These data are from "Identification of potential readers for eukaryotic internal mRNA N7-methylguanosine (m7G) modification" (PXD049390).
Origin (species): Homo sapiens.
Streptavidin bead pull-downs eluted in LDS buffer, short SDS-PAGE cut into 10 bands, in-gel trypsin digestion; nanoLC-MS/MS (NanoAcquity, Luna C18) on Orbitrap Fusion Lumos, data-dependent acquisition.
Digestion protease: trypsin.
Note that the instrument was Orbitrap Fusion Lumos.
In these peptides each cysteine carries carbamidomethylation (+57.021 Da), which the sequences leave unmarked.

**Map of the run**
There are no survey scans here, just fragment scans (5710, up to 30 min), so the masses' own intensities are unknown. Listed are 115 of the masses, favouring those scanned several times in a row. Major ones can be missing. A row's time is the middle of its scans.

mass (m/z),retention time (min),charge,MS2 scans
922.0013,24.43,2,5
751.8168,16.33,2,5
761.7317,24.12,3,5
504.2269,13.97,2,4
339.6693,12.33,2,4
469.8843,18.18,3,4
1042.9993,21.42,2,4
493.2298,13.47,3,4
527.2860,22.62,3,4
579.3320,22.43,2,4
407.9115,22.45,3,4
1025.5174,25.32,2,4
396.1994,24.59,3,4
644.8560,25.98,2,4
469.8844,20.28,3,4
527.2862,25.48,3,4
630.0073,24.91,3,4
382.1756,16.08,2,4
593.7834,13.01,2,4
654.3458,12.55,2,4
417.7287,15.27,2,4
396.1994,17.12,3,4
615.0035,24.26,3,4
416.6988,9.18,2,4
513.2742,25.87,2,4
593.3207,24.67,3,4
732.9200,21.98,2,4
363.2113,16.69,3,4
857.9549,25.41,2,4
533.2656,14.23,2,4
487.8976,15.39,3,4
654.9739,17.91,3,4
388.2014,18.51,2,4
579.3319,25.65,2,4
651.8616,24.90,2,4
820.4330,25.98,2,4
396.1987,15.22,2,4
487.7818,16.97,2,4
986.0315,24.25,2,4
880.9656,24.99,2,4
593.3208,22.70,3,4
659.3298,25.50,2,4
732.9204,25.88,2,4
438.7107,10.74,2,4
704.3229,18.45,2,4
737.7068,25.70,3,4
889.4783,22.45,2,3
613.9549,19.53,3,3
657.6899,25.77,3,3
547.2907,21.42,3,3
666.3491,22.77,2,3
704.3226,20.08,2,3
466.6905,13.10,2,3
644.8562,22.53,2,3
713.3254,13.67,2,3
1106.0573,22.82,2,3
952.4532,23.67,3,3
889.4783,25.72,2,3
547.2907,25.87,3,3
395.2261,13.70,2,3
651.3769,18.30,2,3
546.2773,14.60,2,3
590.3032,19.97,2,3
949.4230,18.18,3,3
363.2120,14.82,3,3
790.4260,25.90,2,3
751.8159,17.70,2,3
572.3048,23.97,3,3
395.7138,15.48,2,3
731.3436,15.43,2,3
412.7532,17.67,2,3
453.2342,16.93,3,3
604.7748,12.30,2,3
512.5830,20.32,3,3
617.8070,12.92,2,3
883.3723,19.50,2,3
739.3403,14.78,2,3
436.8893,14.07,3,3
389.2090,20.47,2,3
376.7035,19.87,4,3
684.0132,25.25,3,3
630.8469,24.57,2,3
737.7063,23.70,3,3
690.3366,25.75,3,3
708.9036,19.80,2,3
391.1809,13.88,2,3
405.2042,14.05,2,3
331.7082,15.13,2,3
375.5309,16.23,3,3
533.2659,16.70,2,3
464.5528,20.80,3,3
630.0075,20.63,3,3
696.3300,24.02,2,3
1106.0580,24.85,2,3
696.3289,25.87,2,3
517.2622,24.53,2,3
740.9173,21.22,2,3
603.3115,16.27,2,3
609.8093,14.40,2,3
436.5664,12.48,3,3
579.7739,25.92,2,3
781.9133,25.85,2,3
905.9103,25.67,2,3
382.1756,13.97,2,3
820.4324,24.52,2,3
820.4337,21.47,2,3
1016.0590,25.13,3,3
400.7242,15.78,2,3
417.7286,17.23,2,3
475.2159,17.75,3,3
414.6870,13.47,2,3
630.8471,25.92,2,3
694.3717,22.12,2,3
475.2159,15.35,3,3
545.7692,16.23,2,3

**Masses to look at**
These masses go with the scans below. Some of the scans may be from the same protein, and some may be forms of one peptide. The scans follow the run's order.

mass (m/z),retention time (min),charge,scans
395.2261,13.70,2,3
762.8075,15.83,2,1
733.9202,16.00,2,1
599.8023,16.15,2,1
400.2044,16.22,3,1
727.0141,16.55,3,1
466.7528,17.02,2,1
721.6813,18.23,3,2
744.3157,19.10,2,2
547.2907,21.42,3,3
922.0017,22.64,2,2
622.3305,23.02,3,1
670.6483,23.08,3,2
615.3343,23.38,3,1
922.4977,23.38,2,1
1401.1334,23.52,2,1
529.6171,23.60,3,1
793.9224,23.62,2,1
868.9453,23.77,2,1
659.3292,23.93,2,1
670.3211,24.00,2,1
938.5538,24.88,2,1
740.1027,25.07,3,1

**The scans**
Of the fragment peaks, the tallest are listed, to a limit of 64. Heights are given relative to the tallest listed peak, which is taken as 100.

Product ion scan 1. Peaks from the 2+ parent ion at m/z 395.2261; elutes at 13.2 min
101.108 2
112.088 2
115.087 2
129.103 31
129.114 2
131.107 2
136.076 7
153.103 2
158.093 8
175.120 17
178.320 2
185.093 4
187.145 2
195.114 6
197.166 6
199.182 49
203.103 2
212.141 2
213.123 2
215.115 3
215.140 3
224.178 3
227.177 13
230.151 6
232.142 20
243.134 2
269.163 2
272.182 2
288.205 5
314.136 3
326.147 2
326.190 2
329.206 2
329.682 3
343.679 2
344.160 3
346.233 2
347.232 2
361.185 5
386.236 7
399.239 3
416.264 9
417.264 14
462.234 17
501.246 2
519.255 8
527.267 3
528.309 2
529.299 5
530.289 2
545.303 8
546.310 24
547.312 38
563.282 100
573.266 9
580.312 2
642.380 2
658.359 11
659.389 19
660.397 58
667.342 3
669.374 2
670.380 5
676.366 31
Fragment annotation: {"y5": 563.282, "a2": 199.182, "y6": 676.366, "y2": 232.142, "y1": 175.120, "y4": 462.234, "b2": 227.177, "y6-H2O": 658.359, "y1-NH3": 158.093, "y3": 361.185, "int(TT-H2O)": 185.093, "y2-NH3": 215.115, "y6-H2O^2": 329.682, "int(LT)": 215.140, "y3-NH3": 344.160, "int(TT)": 203.103, "immonium R": 129.114, "immonium R-NH3": 112.088, "int(LT-CO)": 187.145}
ID: ILTTEGR (99%)
From: ATP-dependent RNA helicase A (DHX9, Q08211)

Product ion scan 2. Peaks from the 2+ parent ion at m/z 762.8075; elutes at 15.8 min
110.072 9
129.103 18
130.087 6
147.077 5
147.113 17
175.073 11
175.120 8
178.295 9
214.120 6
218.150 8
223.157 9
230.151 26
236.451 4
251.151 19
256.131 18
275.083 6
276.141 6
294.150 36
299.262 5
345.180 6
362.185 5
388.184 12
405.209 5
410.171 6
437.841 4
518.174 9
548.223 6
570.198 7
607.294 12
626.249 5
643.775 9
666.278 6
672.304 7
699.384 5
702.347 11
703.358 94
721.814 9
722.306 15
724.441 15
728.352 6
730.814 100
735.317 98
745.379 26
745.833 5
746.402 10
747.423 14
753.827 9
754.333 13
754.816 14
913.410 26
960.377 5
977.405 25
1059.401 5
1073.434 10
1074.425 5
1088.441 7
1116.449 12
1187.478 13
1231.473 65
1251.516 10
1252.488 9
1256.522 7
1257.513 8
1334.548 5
Fragment annotation: {"prec-CH4SO^2": 730.814, "b11": 1231.473, "y2": 294.150, "y8-CH4SO": 913.410, "y2-CH4SO": 230.151, "y8": 977.405, "y1-H2O": 129.103, "b3-H2O": 256.131, "y1": 147.113, "y10-CH4SO": 1187.478, "b4": 388.184, "b2": 175.073, "y9-CH4SO": 1073.434, "y2-H2O": 276.141, "b5": 548.223, "y1-NH3": 130.087, "y8-NH3": 960.377, "a2": 147.077, "y10^2": 626.249}
ID: SSVNCPFSSQDM(ox)K, carrying a sodium ion in place of a proton (+21.982 Da) at an undetermined site (90%)
From: ATP-dependent RNA helicase A (DHX9, Q08211)

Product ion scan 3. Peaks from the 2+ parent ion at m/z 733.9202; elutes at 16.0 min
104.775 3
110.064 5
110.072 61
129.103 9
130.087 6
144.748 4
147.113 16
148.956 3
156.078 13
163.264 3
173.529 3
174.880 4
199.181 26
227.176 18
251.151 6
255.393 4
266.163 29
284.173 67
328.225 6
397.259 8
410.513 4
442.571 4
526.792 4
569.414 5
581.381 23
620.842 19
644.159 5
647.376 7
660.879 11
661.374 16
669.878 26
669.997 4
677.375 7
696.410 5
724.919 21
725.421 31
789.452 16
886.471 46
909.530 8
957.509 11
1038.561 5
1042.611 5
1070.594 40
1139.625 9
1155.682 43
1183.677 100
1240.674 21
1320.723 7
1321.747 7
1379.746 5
Against scan 1, the neutral mass is about 677.39 Da heavier. Recurring here: that scan's b2. Shifted by that mass: scan 1's y2 to 909.530 (y8 here), y3 to 1038.561 (y9 here), y4 to 1139.625 (y10 here), y5 to 1240.674 (y11 here).
Fragment annotation: {"b11": 1183.677, "y2": 284.173, "immonium H": 110.072, "b8": 886.471, "a11": 1155.682, "b10": 1070.594, "prec-NH3^2": 725.421, "y2-H2O": 266.163, "a2": 199.181, "y5": 581.381, "prec-H2O^2": 724.919, "y11": 1240.674, "y11^2": 620.842, "b2": 227.176, "y1": 147.113, "b12^2 M+1": 661.374, "b12^2": 660.879, "b9": 957.509, "y1-H2O": 129.103, "y10": 1139.625, "y3": 397.259, "y8": 909.530, "b12": 1320.723, "y12^2": 677.375, "int(IH)": 251.151, "b3": 328.225, "y1-NH3": 130.087, "y6": 696.410, "y9": 1038.561, "b10-H2O^2": 526.792}
ID: ILTTEGRN(deam)ALIHK (99%)
From: ATP-dependent RNA helicase A (DHX9, Q08211)

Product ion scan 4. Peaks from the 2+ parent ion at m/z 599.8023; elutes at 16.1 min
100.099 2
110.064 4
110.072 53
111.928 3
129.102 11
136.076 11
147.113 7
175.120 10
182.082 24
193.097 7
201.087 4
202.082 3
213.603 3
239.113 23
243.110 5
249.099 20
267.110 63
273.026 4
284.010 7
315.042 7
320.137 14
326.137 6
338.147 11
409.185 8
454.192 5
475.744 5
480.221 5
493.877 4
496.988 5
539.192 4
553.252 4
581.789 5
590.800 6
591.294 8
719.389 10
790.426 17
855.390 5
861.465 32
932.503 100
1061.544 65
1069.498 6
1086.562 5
Fragment annotation: {"y9": 932.503, "y10": 1061.544, "b2": 267.110, "immonium H": 110.072, "y8": 861.465, "a2": 239.113, "b2-H2O": 249.099, "y7": 790.426, "b3-H2O": 320.137, "b3": 338.147, "y6": 719.389, "y1": 175.120, "prec-NH3^2": 591.294, "b4": 409.185, "prec-H2O^2": 590.800, "b5": 480.221, "int(EA)": 201.087}
ID: HEAAACITGLR (99%)
From: ATP-dependent RNA helicase A (DHX9, Q08211)

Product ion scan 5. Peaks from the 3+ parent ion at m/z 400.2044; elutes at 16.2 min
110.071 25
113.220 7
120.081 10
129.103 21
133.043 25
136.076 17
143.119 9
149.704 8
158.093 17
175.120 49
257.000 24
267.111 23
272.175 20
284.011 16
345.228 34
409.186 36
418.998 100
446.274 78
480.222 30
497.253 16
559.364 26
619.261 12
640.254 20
Same neutral mass as scan 4, in a different charge state and at about the same time. Shared peaks include that scan's b2, b4, b5 and y1.
Fragment annotation: {"y4": 446.274, "y1": 175.120, "b4": 409.186, "y3": 345.228, "b5": 480.222, "y5": 559.364, "immonium C(cam)": 133.043, "immonium H": 110.071, "b2": 267.111, "b6": 640.254, "y1-NH3": 158.093}
ID: HEAAACITGLR (99%)
From: ATP-dependent RNA helicase A (DHX9, Q08211)

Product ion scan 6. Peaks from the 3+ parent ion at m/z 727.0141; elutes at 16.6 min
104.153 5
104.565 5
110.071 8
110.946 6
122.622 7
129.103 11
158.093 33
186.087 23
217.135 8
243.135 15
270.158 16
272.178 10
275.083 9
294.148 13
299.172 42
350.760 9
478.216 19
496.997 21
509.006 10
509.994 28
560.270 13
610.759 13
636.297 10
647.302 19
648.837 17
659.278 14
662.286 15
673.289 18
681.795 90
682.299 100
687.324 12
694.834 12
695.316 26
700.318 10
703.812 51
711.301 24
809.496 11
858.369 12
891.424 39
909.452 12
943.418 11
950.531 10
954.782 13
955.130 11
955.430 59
Fragment annotation: {"y8": 955.430, "b3": 299.172, "y8-CH4SO": 891.424, "a2": 158.093, "y6": 711.301, "b2": 186.087, "y8^2": 478.216, "y6-CH4SO": 647.302, "y5-CH4SO": 560.270, "y2": 294.148, "y7": 858.369, "y1-H2O": 129.103, "b9": 950.531, "immonium H": 110.071}
ID: NALIHKSSVNCPFSSQDM(ox)K (90%)
From: ATP-dependent RNA helicase A (DHX9, Q08211)

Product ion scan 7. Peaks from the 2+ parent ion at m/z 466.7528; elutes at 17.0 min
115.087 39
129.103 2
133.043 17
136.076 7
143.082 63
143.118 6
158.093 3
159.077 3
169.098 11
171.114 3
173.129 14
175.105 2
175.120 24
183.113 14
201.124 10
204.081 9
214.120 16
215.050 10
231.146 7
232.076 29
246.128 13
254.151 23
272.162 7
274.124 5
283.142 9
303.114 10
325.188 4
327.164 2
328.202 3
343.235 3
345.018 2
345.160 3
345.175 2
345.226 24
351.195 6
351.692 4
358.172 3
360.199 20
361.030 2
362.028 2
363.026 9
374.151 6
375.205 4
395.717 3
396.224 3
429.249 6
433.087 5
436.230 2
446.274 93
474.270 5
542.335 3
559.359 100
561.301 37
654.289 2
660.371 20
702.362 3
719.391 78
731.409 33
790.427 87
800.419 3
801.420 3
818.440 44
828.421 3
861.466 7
Against scan 4, the neutral mass is about 266.10 Da lighter. The peaks in common include that scan's y1, y6, y7 and y8. Shifted by that mass: scan 4's b4 to 143.082 (b2 here), b5 to 214.120 (b3 here).
Fragment annotation: {"y5": 559.359, "y4": 446.274, "y7": 790.427, "y6": 719.391, "b2": 143.082, "a2": 115.087, "int(AC)": 232.076, "y1": 175.120, "y3": 345.226, "int(ITG-H2O)": 254.151, "y6^2": 360.199, "immonium C(cam)": 133.043, "b3": 214.120, "int(CI-CO)": 246.128, "int(AAC)": 303.114, "int(AC-CO)": 204.081, "y8": 861.466, "int(ITG)": 272.162, "int(GL-CO)": 143.118, "b4": 374.151, "y4-NH3": 429.249, "y6-H2O^2": 351.195, "int(CI)": 274.124, "y3-NH3": 328.202, "int(GL)": 171.114, "y7^2": 395.717, "y6-NH3": 702.362, "y5-NH3": 542.335, "int(ACI)": 345.160, "y1-NH3": 158.093, "int(TG)": 159.077}
ID: AAACITGLR (99%)
From: ATP-dependent RNA helicase A (DHX9, Q08211)

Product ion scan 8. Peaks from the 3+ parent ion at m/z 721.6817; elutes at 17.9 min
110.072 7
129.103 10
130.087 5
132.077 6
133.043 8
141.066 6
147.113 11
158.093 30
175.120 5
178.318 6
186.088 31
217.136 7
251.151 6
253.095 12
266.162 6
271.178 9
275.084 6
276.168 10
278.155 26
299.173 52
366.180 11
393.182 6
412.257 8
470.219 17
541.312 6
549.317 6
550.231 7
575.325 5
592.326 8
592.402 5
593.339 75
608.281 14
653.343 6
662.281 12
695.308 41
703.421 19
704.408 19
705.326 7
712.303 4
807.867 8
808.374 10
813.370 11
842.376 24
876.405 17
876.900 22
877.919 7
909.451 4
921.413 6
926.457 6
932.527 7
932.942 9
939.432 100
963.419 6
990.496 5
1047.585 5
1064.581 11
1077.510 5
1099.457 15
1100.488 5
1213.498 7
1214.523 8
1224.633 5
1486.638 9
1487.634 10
Compared with scan 6, this peptide measures about 16.00 Da lighter. Recurring here: scan 6's b2 and b3. Shifted by that mass, divided by the ion's charge: that scan's y2 to 278.155, y6 to 695.308, y7 to 842.376, y8 to 939.432, y8^2 to 470.219.
Fragment annotation: {"y8": 939.432, "b3": 299.173, "y6": 695.308, "b2": 186.088, "a2": 158.093, "y2": 278.155, "y7": 842.376, "y15^2 M+1": 876.900, "y8^2": 470.219, "y15^2": 876.405, "y9": 1099.457, "y5": 608.281, "int(PFSSQD)": 662.281, "b10": 1064.581, "y1": 147.113, "y1-H2O": 129.103, "y14^2 M+1": 808.374, "y13 M+1": 1487.634, "a3": 271.178, "y16^2": 932.942, "y13": 1486.638, "y14^2": 807.867, "immonium C(cam)": 133.043, "b4": 412.257, "immonium H": 110.072, "y9^2": 550.231, "y10": 1213.498, "b9-H2O": 932.527, "b5": 549.317, "int(IH)": 251.151, "y8-H2O": 921.413, "y3": 393.182, "int(NC)": 275.084, "int(HK)": 266.162, "y1-NH3": 130.087, "b11": 1224.633}
ID: NALIHKSSVNCPFSSQDMK (99%)
From: ATP-dependent RNA helicase A (DHX9, Q08211)

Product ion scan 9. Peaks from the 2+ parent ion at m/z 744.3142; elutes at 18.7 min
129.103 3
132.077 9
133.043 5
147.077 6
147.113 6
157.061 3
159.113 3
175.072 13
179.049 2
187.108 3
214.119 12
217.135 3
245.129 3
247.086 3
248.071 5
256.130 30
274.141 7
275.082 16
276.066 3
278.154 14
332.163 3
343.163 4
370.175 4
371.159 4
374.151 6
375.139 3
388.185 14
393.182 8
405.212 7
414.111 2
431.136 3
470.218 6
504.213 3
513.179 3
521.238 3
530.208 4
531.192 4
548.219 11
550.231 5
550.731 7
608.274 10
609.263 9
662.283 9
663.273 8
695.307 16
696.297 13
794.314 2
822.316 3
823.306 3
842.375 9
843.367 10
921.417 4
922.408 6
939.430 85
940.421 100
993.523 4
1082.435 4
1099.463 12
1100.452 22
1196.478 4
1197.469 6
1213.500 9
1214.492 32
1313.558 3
Fragment annotation: {"y8": 939.430, "b3-H2O": 256.130, "y6": 695.307, "int(NC)": 275.082, "b4": 388.185, "y2": 278.154, "b2": 175.072, "y9": 1099.463, "int(VN)": 214.119, "b5": 548.219, "y5": 608.274, "y10": 1213.500, "int(PFSSQD)": 662.283, "y7": 842.375, "y3": 393.182, "b3": 274.141, "y9^2 M+1": 550.731, "int(VNC)": 374.151, "y8^2": 470.218, "y8-NH3": 922.408, "a2": 147.077, "y1": 147.113, "immonium C(cam)": 133.043, "y9^2": 550.231, "y10-NH3": 1196.478, "b4-H2O": 370.175, "y9-NH3": 1082.435, "b5-H2O": 530.208, "b5-NH3": 531.192, "b4-NH3": 371.159, "y8-H2O": 921.417, "int(NC-CO)": 247.086, "y4": 521.238, "b2-H2O": 157.061, "int(PF-CO)": 217.135, "y1-H2O": 129.103, "y4-NH3": 504.213, "int(SV)": 187.108, "int(PF)": 245.129, "int(PFS)": 332.163, "int(SV-CO)": 159.113}
ID: SSVNCPFSSQDMK picked at isotope +1 (80%); else SSVNCPFSSQ(deam)DMK (5%)
Deamidation and a 13C precursor both add about 1 Da.
From: ATP-dependent RNA helicase A (DHX9, Q08211)

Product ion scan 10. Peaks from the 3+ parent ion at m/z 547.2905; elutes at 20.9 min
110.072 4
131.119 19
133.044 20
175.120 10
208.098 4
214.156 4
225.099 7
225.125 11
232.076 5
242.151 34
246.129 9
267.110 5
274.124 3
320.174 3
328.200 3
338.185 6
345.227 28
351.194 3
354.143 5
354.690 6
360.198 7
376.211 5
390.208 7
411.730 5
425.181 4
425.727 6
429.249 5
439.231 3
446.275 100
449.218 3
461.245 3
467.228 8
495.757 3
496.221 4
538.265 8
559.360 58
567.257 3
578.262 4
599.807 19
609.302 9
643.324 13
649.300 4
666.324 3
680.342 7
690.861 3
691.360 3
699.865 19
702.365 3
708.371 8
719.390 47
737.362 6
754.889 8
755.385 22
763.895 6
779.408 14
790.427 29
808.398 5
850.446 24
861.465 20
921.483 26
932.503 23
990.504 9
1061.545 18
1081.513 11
Relative to scan 5, this peptide measures about 441.26 Da heavier. The peaks in common include scan 5's y1, y3, y4 and y5. Shifted by that mass: that scan's b2 to 708.371 (b6 here), b4 to 850.446 (b8 here), b5 to 921.483 (b9 here), b6 to 1081.513 (b10 here).
Fragment annotation: {"y4": 446.275, "y5": 559.360, "y6": 719.390, "b2": 242.151, "y7": 790.427, "y3": 345.227, "b9": 921.483, "b8": 850.446, "y9": 932.503, "y14-NH3^2": 755.385, "y8": 861.465, "immonium C(cam)": 133.044, "y11^2": 599.807, "y13^2": 699.865, "y10": 1061.545, "b7": 779.408, "y12^2": 643.324, "b2-NH3": 225.125, "b10": 1081.513, "y1": 175.120, "int(CI-CO)": 246.129, "int(ISHE)": 467.228, "b6": 708.371, "y14-H2O^2": 754.889, "y6^2": 360.198, "b7^2": 390.208, "int(SH)": 225.099, "b8^2": 425.727, "int(ISH)": 338.185, "y14^2": 763.895, "b6^2": 354.690, "int(SHE)": 354.143, "int(AC)": 232.076, "y4-NH3": 429.249, "int(HE)": 267.110, "immonium H": 110.072, "int(SHEA)": 425.181, "a2": 214.156, "int(ISH-H2O)": 320.174, "b9^2": 461.245, "y13-H2O^2 M+1": 691.360, "y13-H2O^2": 690.861, "y6-H2O^2": 351.194, "y6-NH3": 702.365, "y3-NH3": 328.200, "int(CI)": 274.124}
ID: LQISHEAAACITGLR (99%)
From: ATP-dependent RNA helicase A (DHX9, Q08211)

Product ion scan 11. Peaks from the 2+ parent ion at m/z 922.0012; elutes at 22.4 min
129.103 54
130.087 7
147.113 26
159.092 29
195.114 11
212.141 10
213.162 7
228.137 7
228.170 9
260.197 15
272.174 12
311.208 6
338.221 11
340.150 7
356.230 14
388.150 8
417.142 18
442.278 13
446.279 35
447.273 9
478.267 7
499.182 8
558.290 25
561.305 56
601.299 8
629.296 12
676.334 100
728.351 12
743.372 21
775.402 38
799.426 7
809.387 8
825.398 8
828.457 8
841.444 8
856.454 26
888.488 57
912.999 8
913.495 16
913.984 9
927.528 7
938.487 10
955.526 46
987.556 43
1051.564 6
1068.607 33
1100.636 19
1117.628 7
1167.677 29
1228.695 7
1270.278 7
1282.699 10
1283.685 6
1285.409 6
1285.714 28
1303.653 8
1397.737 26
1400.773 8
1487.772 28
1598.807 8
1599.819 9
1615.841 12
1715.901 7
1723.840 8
Fragment annotation: {"y5": 676.334, "y7": 888.488, "y4": 561.305, "y1-H2O": 129.103, "b9": 955.526, "y8": 987.556, "y6": 775.402, "y3": 446.279, "b10": 1068.607, "immonium W": 159.092, "b11": 1167.677, "y13": 1487.772, "y11": 1285.714, "b8": 856.454, "b13": 1397.737, "y1": 147.113, "b5": 558.290, "b7": 743.372, "y9": 1100.636, "int(DDW)": 417.142, "prec-NH3^2": 913.495, "y2": 260.197, "b3": 356.230, "y14": 1615.841, "b3-H2O": 338.221, "b9-NH3": 938.487, "b12": 1282.699, "y14-NH3 M+1": 1599.819, "b2": 228.170, "prec-H2O^2": 912.999, "int(QSDG)": 388.150, "a8": 828.457, "y14-NH3": 1598.807, "y14-H2O^2": 799.426, "y1-NH3": 130.087, "b9^2": 478.267, "y10": 1228.695, "int(IV)": 213.162, "int(VQ)": 228.137, "a9": 927.528}
ID: KVQSDGQIVLVDDWIK (99%)
From: ATP-dependent RNA helicase A (DHX9, Q08211)

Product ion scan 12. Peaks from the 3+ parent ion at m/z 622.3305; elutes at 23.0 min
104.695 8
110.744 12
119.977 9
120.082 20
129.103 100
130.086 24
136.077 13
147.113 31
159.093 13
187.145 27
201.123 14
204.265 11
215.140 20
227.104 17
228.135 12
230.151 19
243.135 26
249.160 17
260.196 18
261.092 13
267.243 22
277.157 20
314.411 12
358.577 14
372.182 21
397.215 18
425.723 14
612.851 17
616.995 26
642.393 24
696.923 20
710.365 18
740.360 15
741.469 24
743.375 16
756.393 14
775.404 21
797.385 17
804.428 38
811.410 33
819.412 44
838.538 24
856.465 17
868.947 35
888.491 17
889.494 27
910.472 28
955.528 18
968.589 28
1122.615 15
Relative to scan 11, the neutral mass is about 21.98 Da heavier. Shared peaks include scan 11's b7, b8, b9, y1 and y2. Moved by the same mass: scan 11's y6 to 797.385, y7 to 910.472, y9 to 1122.615.
Fragment annotation: {"y1-H2O": 129.103, "y14^2": 819.412, "y15^2": 868.947, "y1": 147.113, "y7": 910.472, "y1-NH3": 130.086, "b7^2": 372.182, "b13^2": 710.365, "y2": 260.196, "b9": 955.528, "b8": 856.465, "y6": 797.385, "b7": 743.375, "y9": 1122.615, "immonium W": 159.093}
ID: KVQSDGQIVLVDDWIK + a sodium ion in place of a proton (+21.982 Da) (site open) (90%)
From: ATP-dependent RNA helicase A (DHX9, Q08211)

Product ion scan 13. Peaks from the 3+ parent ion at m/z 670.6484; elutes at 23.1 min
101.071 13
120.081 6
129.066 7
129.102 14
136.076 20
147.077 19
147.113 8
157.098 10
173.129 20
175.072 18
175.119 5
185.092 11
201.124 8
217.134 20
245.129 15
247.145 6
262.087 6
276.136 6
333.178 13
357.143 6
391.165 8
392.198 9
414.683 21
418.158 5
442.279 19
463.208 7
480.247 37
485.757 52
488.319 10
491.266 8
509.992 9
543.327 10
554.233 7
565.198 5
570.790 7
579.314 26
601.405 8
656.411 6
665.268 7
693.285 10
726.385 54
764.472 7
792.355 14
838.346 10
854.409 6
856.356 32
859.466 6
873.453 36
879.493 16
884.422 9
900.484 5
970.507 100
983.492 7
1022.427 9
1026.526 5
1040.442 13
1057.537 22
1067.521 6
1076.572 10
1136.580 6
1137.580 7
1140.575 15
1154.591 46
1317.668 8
Fragment annotation: {"y8": 970.507, "y6": 726.385, "y8^2": 485.757, "y10": 1154.591, "y4": 480.247, "y7": 873.453, "b7": 856.356, "y5": 579.314, "y9": 1057.537, "int(PF-CO)": 217.134, "immonium Y": 136.076, "a2": 147.077, "b2": 175.072, "int(PF)": 245.129, "y1-H2O": 129.102, "b7-CH4SO": 792.355, "y3": 333.178, "immonium Q": 101.071, "b9": 1040.442, "int(PS)": 185.092, "b6": 693.285, "int(PS-CO)": 157.098, "b7-H2O": 838.346, "b9-H2O": 1022.427, "int(PFF)": 392.198, "int(PFFV)": 491.266, "y1": 147.113, "y11": 1317.668, "int(DM(ox)K)": 391.165, "int(DM(ox)KY)": 554.233, "y10-H2O M+1": 1137.580, "int(M(ox)K)": 276.136, "y14^2": 854.409, "y10-H2O": 1136.580, "int(FV)": 247.145, "immonium F": 120.081, "b4": 418.158, "b5": 565.198}
ID: SSQDM(ox)KYPSPFFVFGEK (99%)
From: ATP-dependent RNA helicase A (DHX9, Q08211)

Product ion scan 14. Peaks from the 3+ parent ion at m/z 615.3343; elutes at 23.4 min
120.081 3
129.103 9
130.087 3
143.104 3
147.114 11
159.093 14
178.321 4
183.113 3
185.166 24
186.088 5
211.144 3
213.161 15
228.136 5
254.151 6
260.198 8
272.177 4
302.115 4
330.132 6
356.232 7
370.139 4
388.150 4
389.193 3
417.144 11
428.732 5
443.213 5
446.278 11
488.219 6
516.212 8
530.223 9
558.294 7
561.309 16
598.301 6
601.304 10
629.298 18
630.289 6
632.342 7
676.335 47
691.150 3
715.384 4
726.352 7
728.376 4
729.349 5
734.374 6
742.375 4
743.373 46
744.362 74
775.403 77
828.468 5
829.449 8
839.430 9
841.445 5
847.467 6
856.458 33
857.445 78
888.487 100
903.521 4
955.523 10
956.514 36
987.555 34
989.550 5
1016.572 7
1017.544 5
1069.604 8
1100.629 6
Fragment annotation: {"y7": 888.487, "y6": 775.403, "y5": 676.335, "b7": 743.373, "y8": 987.555, "b8": 856.458, "int(IV-CO)": 185.166, "y4": 561.309, "int(IV)": 213.161, "immonium W": 159.093, "y3": 446.278, "y1": 147.114, "int(DDW)": 417.144, "b9": 955.523, "y1-H2O": 129.103, "b8-NH3": 839.430, "y2": 260.198, "int(VDDW)": 516.212, "b5": 558.294, "b7-NH3": 726.352, "b3": 356.232, "int(VDD)": 330.132, "int(VQ)": 228.136, "int(LVDD)": 443.213, "a8": 828.468, "int(GQ)": 186.088, "b8^2": 428.732, "int(QSDG)": 388.150, "int(DW)": 302.115, "b2-NH3": 211.144, "y1-NH3": 130.087}
ID: KVQSDGQIVLVDDWIK picked at isotope +1 (55%); else KVQSDGQ(deam)IVLVDDWIK (35%)
Deamidation and a 13C precursor both add about 1 Da.
From: ATP-dependent RNA helicase A (DHX9, Q08211)

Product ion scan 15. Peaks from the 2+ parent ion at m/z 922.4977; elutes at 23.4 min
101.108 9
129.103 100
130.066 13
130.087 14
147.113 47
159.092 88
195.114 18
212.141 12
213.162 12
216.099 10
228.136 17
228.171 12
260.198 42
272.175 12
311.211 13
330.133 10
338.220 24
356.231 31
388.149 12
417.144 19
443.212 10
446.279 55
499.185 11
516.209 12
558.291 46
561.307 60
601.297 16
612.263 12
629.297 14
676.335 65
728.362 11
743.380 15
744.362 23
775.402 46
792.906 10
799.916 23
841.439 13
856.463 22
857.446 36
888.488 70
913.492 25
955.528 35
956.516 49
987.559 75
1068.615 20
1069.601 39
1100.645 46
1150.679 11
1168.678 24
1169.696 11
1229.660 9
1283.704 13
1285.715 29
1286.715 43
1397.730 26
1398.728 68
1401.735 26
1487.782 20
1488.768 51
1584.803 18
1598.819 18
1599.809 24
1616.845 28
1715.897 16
Relative to scan 11, this peptide measures about 0.99 Da heavier. The peaks in common include scan 11's y2, y3, y4, y5, y6, y7, y8 and y9. Shifted by that mass: scan 11's b7 to 744.362, b8 to 857.446, b9 to 956.516, b10 to 1069.601, b11 to 1168.678.
Fragment annotation: {"y1-H2O": 129.103, "immonium W": 159.092, "y8": 987.559, "y7": 888.488, "b13": 1398.728, "y5": 676.335, "y4": 561.307, "y3": 446.279, "y13": 1488.768, "b9": 956.516, "y1": 147.113, "y6": 775.402, "y9": 1100.645, "b5": 558.291, "y11": 1286.715, "y2": 260.198, "b10": 1069.601, "b8": 857.446, "b3": 356.231, "y14": 1616.845, "y12": 1401.735, "prec-H2O^2": 913.492, "b3-H2O": 338.220, "b11": 1168.678, "y14-NH3": 1599.809, "b7": 744.362, "y14-H2O^2": 799.916, "int(DDW)": 417.144, "y14-H2O": 1598.819, "b14": 1584.803, "int(VQ)": 228.136, "y15": 1715.897, "y1-NH3": 130.087, "b12": 1283.704, "int(IV)": 213.162, "int(QSDG)": 388.149, "int(VDDW)": 516.209, "b2": 228.171, "int(QS)": 216.099, "b14^2": 792.906, "int(VDD)": 330.133, "a1": 101.108}
ID: KVQSDGQ(deam)IVLVDDWIK (95%)
From: ATP-dependent RNA helicase A (DHX9, Q08211)

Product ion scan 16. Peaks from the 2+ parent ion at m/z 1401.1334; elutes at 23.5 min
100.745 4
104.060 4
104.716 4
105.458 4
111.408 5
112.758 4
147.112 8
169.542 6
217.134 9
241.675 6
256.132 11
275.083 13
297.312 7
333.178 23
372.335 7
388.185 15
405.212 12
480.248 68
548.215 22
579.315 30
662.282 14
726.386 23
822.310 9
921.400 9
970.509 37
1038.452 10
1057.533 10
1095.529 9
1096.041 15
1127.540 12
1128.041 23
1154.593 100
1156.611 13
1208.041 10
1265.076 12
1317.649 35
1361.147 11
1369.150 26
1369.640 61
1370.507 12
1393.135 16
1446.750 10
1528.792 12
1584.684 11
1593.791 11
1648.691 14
Compared with scan 13, the neutral mass is about 791.33 Da heavier. Shared peaks include that scan's y3, y4, y5, y6, y8, y9, y10 and y11.
Fragment annotation: {"y10": 1154.593, "y4": 480.248, "y8": 970.509, "y11": 1317.649, "y5": 579.315, "y19^2 M+1": 1128.041, "y3": 333.178, "y6": 726.386, "b5": 548.215, "b4": 388.185, "int(PFSSQD)": 662.282, "int(NC)": 275.083, "y13-CH4SO": 1528.792, "y19^2": 1127.540, "b3-H2O": 256.132, "y9": 1057.533, "b18^2": 1038.452, "y19-CH4SO^2": 1095.529, "y1": 147.112}
ID: SSVNCPFSSQDM(ox)KYPSPFFVFGEK (90%)
From: ATP-dependent RNA helicase A (DHX9, Q08211)

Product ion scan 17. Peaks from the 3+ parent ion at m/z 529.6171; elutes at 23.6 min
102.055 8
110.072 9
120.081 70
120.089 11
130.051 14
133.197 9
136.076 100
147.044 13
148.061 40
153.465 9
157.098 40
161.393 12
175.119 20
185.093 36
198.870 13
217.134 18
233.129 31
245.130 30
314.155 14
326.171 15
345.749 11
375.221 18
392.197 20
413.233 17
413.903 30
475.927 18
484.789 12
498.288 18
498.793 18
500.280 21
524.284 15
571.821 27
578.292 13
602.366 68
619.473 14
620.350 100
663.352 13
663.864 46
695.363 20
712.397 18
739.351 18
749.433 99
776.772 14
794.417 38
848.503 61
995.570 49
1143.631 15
Fragment annotation: {"immonium Y": 136.076, "y10^2": 620.350, "y6": 749.433, "immonium F": 120.081, "y5": 602.366, "y7": 848.503, "y8": 995.570, "y11^2": 663.864, "int(PS-CO)": 157.098, "int(PS)": 185.093, "a2": 233.129, "int(PF)": 245.130, "y10^3": 413.903, "y9^2": 571.821, "int(PFF)": 392.197, "y1": 175.119, "int(PFFVFG)": 695.363, "y6^2": 375.221, "y8^2 M+1": 498.793, "y8^2": 498.288, "y12^2": 712.397, "b6": 739.351, "int(PF-CO)": 217.134, "immonium E": 102.055}
ID: YPSPFFVFGEKIR (99%)
From: ATP-dependent RNA helicase A (DHX9, Q08211)

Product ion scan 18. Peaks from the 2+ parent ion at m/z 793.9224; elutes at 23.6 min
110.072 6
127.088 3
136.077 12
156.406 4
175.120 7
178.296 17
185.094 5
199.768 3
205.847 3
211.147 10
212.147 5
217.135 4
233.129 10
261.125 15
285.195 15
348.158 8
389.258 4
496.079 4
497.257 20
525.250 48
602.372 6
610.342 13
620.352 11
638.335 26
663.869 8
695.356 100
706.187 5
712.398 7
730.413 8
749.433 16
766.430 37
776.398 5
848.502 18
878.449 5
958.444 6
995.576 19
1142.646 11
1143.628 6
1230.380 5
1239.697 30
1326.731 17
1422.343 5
The same neutral mass as scan 17, at another charge and at about the same time. The peaks in common include that scan's y1, y5, y6, y7, y8, y10^2, y11^2 and y12^2.
Fragment annotation: {"int(PFFVFG)": 695.356, "y10": 1239.697, "int(PFFVF)": 638.335, "y8": 995.576, "y7": 848.502, "y11": 1326.731, "y6": 749.433, "b2": 261.125, "immonium Y": 136.077, "y10^2": 620.352, "y9": 1142.646, "a2": 233.129, "y11^2": 663.869, "b3": 348.158, "y12^2": 712.398, "y1": 175.120, "y5": 602.372}
ID: YPSPFFVFGEKIR (99%)
From: ATP-dependent RNA helicase A (DHX9, Q08211)

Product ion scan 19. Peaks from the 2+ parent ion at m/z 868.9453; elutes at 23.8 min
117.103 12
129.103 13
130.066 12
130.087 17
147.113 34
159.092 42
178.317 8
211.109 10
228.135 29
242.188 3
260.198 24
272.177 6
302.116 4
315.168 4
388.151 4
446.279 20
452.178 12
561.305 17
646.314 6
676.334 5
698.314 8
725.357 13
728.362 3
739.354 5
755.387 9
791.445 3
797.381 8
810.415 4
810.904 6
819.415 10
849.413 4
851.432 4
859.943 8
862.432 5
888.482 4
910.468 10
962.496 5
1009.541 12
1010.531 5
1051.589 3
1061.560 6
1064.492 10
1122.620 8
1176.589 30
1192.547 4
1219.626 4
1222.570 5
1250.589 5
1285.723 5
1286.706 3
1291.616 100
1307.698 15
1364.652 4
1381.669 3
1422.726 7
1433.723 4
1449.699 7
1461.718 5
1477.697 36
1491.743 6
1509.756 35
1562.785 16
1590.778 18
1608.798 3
Fragment annotation: no assignments
ID: not identified

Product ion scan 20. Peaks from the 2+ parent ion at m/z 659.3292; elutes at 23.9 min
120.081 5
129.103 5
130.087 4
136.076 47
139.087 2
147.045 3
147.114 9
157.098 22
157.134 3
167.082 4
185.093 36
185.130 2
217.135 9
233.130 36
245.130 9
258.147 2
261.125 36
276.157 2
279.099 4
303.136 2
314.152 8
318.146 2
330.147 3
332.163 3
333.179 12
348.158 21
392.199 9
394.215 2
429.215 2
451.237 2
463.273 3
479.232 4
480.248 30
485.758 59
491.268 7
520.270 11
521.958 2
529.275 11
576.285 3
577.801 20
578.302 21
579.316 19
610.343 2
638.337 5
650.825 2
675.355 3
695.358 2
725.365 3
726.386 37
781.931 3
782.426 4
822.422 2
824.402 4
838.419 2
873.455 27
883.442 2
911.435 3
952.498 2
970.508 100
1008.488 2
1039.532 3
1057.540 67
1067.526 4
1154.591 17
Relative to scan 17, this peptide measures about 269.19 Da lighter. Shifted by that mass, divided by the ion's charge: that scan's y5 to 333.179 (y3 here), y6 to 480.248 (y4 here), y7 to 579.316 (y5 here), y8 to 726.386 (y6 here), y10^2 to 485.758 (y8^2 here).
Fragment annotation: {"y8": 970.508, "y9": 1057.540, "y8^2": 485.758, "immonium Y": 136.076, "y6": 726.386, "b2": 261.125, "int(PS)": 185.093, "a2": 233.130, "y4": 480.248, "y7": 873.455, "int(PS-CO)": 157.098, "y10^2 M+1": 578.302, "b3": 348.158, "y10^2": 577.801, "y5": 579.316, "y10": 1154.591, "y3": 333.179, "y9^2": 529.275, "y9-H2O^2": 520.270, "int(PFF)": 392.199, "int(PF-CO)": 217.135, "int(PF)": 245.130, "y1": 147.114, "int(SPF-H2O)": 314.152, "int(PFFV)": 491.268, "y1-H2O": 129.103, "int(PFFVF)": 638.337, "immonium F": 120.081, "int(SPFF)": 479.232, "int(PS-H2O)": 167.082, "y1-NH3": 130.087, "y9-H2O": 1039.532, "int(SPF)": 332.163, "b3-H2O": 330.147, "int(PSPFFV)": 675.355, "int(PSPFF)": 576.285, "y2": 276.157, "int(FVFG)": 451.237, "y2-H2O": 258.147, "y8-H2O": 952.498, "int(PSPF)": 429.215, "prec-NH3^2": 650.825, "b7": 838.419, "int(PFFVFG)": 695.358, "int(FFV)": 394.215}
ID: YPSPFFVFGEK (99%)
From: ATP-dependent RNA helicase A (DHX9, Q08211)

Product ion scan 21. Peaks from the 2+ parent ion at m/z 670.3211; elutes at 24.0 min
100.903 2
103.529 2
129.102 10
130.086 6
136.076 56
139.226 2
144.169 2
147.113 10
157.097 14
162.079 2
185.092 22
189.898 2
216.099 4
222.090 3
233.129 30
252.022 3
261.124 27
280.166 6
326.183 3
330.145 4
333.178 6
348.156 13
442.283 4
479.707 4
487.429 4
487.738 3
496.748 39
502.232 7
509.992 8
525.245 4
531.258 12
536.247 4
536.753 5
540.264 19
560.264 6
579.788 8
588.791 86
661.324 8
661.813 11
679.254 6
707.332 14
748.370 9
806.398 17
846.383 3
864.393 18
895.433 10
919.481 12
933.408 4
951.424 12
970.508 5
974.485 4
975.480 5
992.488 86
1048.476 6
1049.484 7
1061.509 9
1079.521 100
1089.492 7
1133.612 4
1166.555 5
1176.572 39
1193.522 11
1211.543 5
Relative to scan 20, this peptide measures about 21.98 Da heavier. Shared peaks include scan 20's b2, b3 and y1. Shifted by that mass, divided by the ion's charge: that scan's y4 to 502.232, y6 to 748.370, y7 to 895.433, y8 to 992.488, y8^2 to 496.748.
Fragment annotation: {"y9": 1079.521, "y8": 992.488, "y10^2": 588.791, "immonium Y": 136.076, "y8^2": 496.748, "y10": 1176.572, "a2": 233.129, "b2": 261.124, "int(PS)": 185.092, "y9^2": 540.264, "int(PS-CO)": 157.097, "b3": 348.156, "y9-H2O^2": 531.258, "prec-NH3^2": 661.813, "b10": 1193.522, "y7": 895.433, "y1": 147.113, "y1-H2O": 129.102, "y6": 748.370, "y9-H2O": 1061.509, "y10-H2O^2": 579.788, "y4": 502.232, "y1-NH3": 130.086, "y8-H2O M+1": 975.480, "y8-H2O": 974.485, "b3-H2O": 330.145, "y8-H2O^2": 487.738}
ID: YPSPFFVFGEK, carrying a sodium ion in place of a proton (+21.982 Da) at an undetermined site (90%)
From: ATP-dependent RNA helicase A (DHX9, Q08211)

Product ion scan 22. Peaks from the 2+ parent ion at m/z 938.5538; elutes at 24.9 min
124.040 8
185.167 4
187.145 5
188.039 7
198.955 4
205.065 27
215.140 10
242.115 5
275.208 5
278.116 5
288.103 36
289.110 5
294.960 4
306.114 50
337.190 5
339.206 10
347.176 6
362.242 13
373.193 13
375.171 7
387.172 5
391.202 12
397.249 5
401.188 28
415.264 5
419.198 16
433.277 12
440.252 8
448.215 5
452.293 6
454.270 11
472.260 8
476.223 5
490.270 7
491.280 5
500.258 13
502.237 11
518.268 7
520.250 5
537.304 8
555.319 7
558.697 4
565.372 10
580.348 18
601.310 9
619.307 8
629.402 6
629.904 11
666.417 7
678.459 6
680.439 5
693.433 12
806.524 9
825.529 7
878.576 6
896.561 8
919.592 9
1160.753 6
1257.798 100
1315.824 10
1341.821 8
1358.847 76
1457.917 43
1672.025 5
Fragment annotation: {"y11": 1257.798, "y12": 1358.847, "b3": 306.114, "y13": 1457.917, "b3-H2O": 288.103, "b4-H2O": 401.188, "b2": 205.065, "y5": 580.348, "b4": 419.198, "b5-H2O": 500.258, "y3": 362.242, "a4": 391.202, "y4": 433.277, "y6": 693.433, "b5-CH4SO": 454.270, "int(PLQLL)": 565.372, "int(TL)": 215.140, "int(PLQ)": 339.206, "y8": 919.592, "b6-H2O": 601.310, "y7": 806.524, "int(TPLQ)": 440.252, "b6": 619.307, "y12-NH3": 1341.821, "b5": 518.268, "b6-CH4SO": 555.319, "a5": 490.270, "int(PLQLLL)": 678.459, "y10": 1160.753, "y11^2": 629.402, "b3-CH4SO": 242.115, "int(TL-CO)": 187.145, "y2": 275.208, "y4-H2O": 415.264, "a3": 278.116}
ID: GM(ox)TLVTPLQLLLFASKK (99%)
From: ATP-dependent RNA helicase A (DHX9, Q08211)

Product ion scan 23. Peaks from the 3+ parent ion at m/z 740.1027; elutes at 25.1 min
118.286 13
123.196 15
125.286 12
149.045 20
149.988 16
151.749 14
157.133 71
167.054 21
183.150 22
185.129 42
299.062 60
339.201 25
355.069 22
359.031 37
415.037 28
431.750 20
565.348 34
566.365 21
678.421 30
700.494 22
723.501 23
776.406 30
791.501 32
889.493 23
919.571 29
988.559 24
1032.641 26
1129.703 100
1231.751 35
Fragment annotation: {"y10": 1129.703, "a2": 157.133, "b2": 185.129, "y10^2": 565.348, "y7": 791.501, "y6": 678.421, "b8": 776.406, "y8": 919.571, "y9": 1032.641, "b10": 988.559, "b9": 889.493}
ID: AISAKGM(ox)TLVTPLQLLLFASK (90%)
From: ATP-dependent RNA helicase A (DHX9, Q08211)

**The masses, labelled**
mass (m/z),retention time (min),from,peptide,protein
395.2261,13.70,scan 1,ILTTEGR,DHX9
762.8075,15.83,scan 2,"SSVNCPFSSQDM(ox)K plus a sodium ion in place of a proton (+21.982 Da), site not determined",DHX9
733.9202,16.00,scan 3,ILTTEGRN(deam)ALIHK,DHX9
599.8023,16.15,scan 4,HEAAACITGLR,DHX9
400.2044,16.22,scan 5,HEAAACITGLR,DHX9
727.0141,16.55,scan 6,NALIHKSSVNCPFSSQDM(ox)K,DHX9
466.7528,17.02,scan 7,AAACITGLR,DHX9
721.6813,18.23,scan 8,NALIHKSSVNCPFSSQDMK,DHX9
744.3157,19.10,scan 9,SSVNCPFSSQDMK picked at isotope +1 (uncertain),DHX9
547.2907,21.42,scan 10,LQISHEAAACITGLR,DHX9
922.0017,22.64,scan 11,KVQSDGQIVLVDDWIK,DHX9
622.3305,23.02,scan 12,"KVQSDGQIVLVDDWIK and a sodium ion in place of a proton (+21.982 Da), position not fixed by the fragments",DHX9
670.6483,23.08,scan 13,SSQDM(ox)KYPSPFFVFGEK,DHX9
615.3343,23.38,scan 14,KVQSDGQIVLVDDWIK picked at isotope +1 (uncertain),DHX9
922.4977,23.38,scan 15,KVQSDGQ(deam)IVLVDDWIK,DHX9
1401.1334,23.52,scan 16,SSVNCPFSSQDM(ox)KYPSPFFVFGEK,DHX9
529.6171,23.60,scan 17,YPSPFFVFGEKIR,DHX9
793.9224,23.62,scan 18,YPSPFFVFGEKIR,DHX9
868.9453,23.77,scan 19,unassigned,-
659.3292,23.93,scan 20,YPSPFFVFGEK,DHX9
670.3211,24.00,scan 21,YPSPFFVFGEK with a sodium ion in place of a proton (+21.982 Da) (unlocalised),DHX9
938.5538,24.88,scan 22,GM(ox)TLVTPLQLLLFASKK,DHX9
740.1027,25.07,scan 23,AISAKGM(ox)TLVTPLQLLLFASK,DHX9

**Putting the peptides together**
- Scans 1, 2, 3, 4, 5, 6, 7, 8, 9, 10, 11, 12, 13, 14, 15, 16, 17, 18, 20, 21, 22 and 23: 14 peptides of ATP-dependent RNA helicase A (DHX9, Q08211). These scans cover residues 1012-1050 and 1053-1104 of its 1270 residues.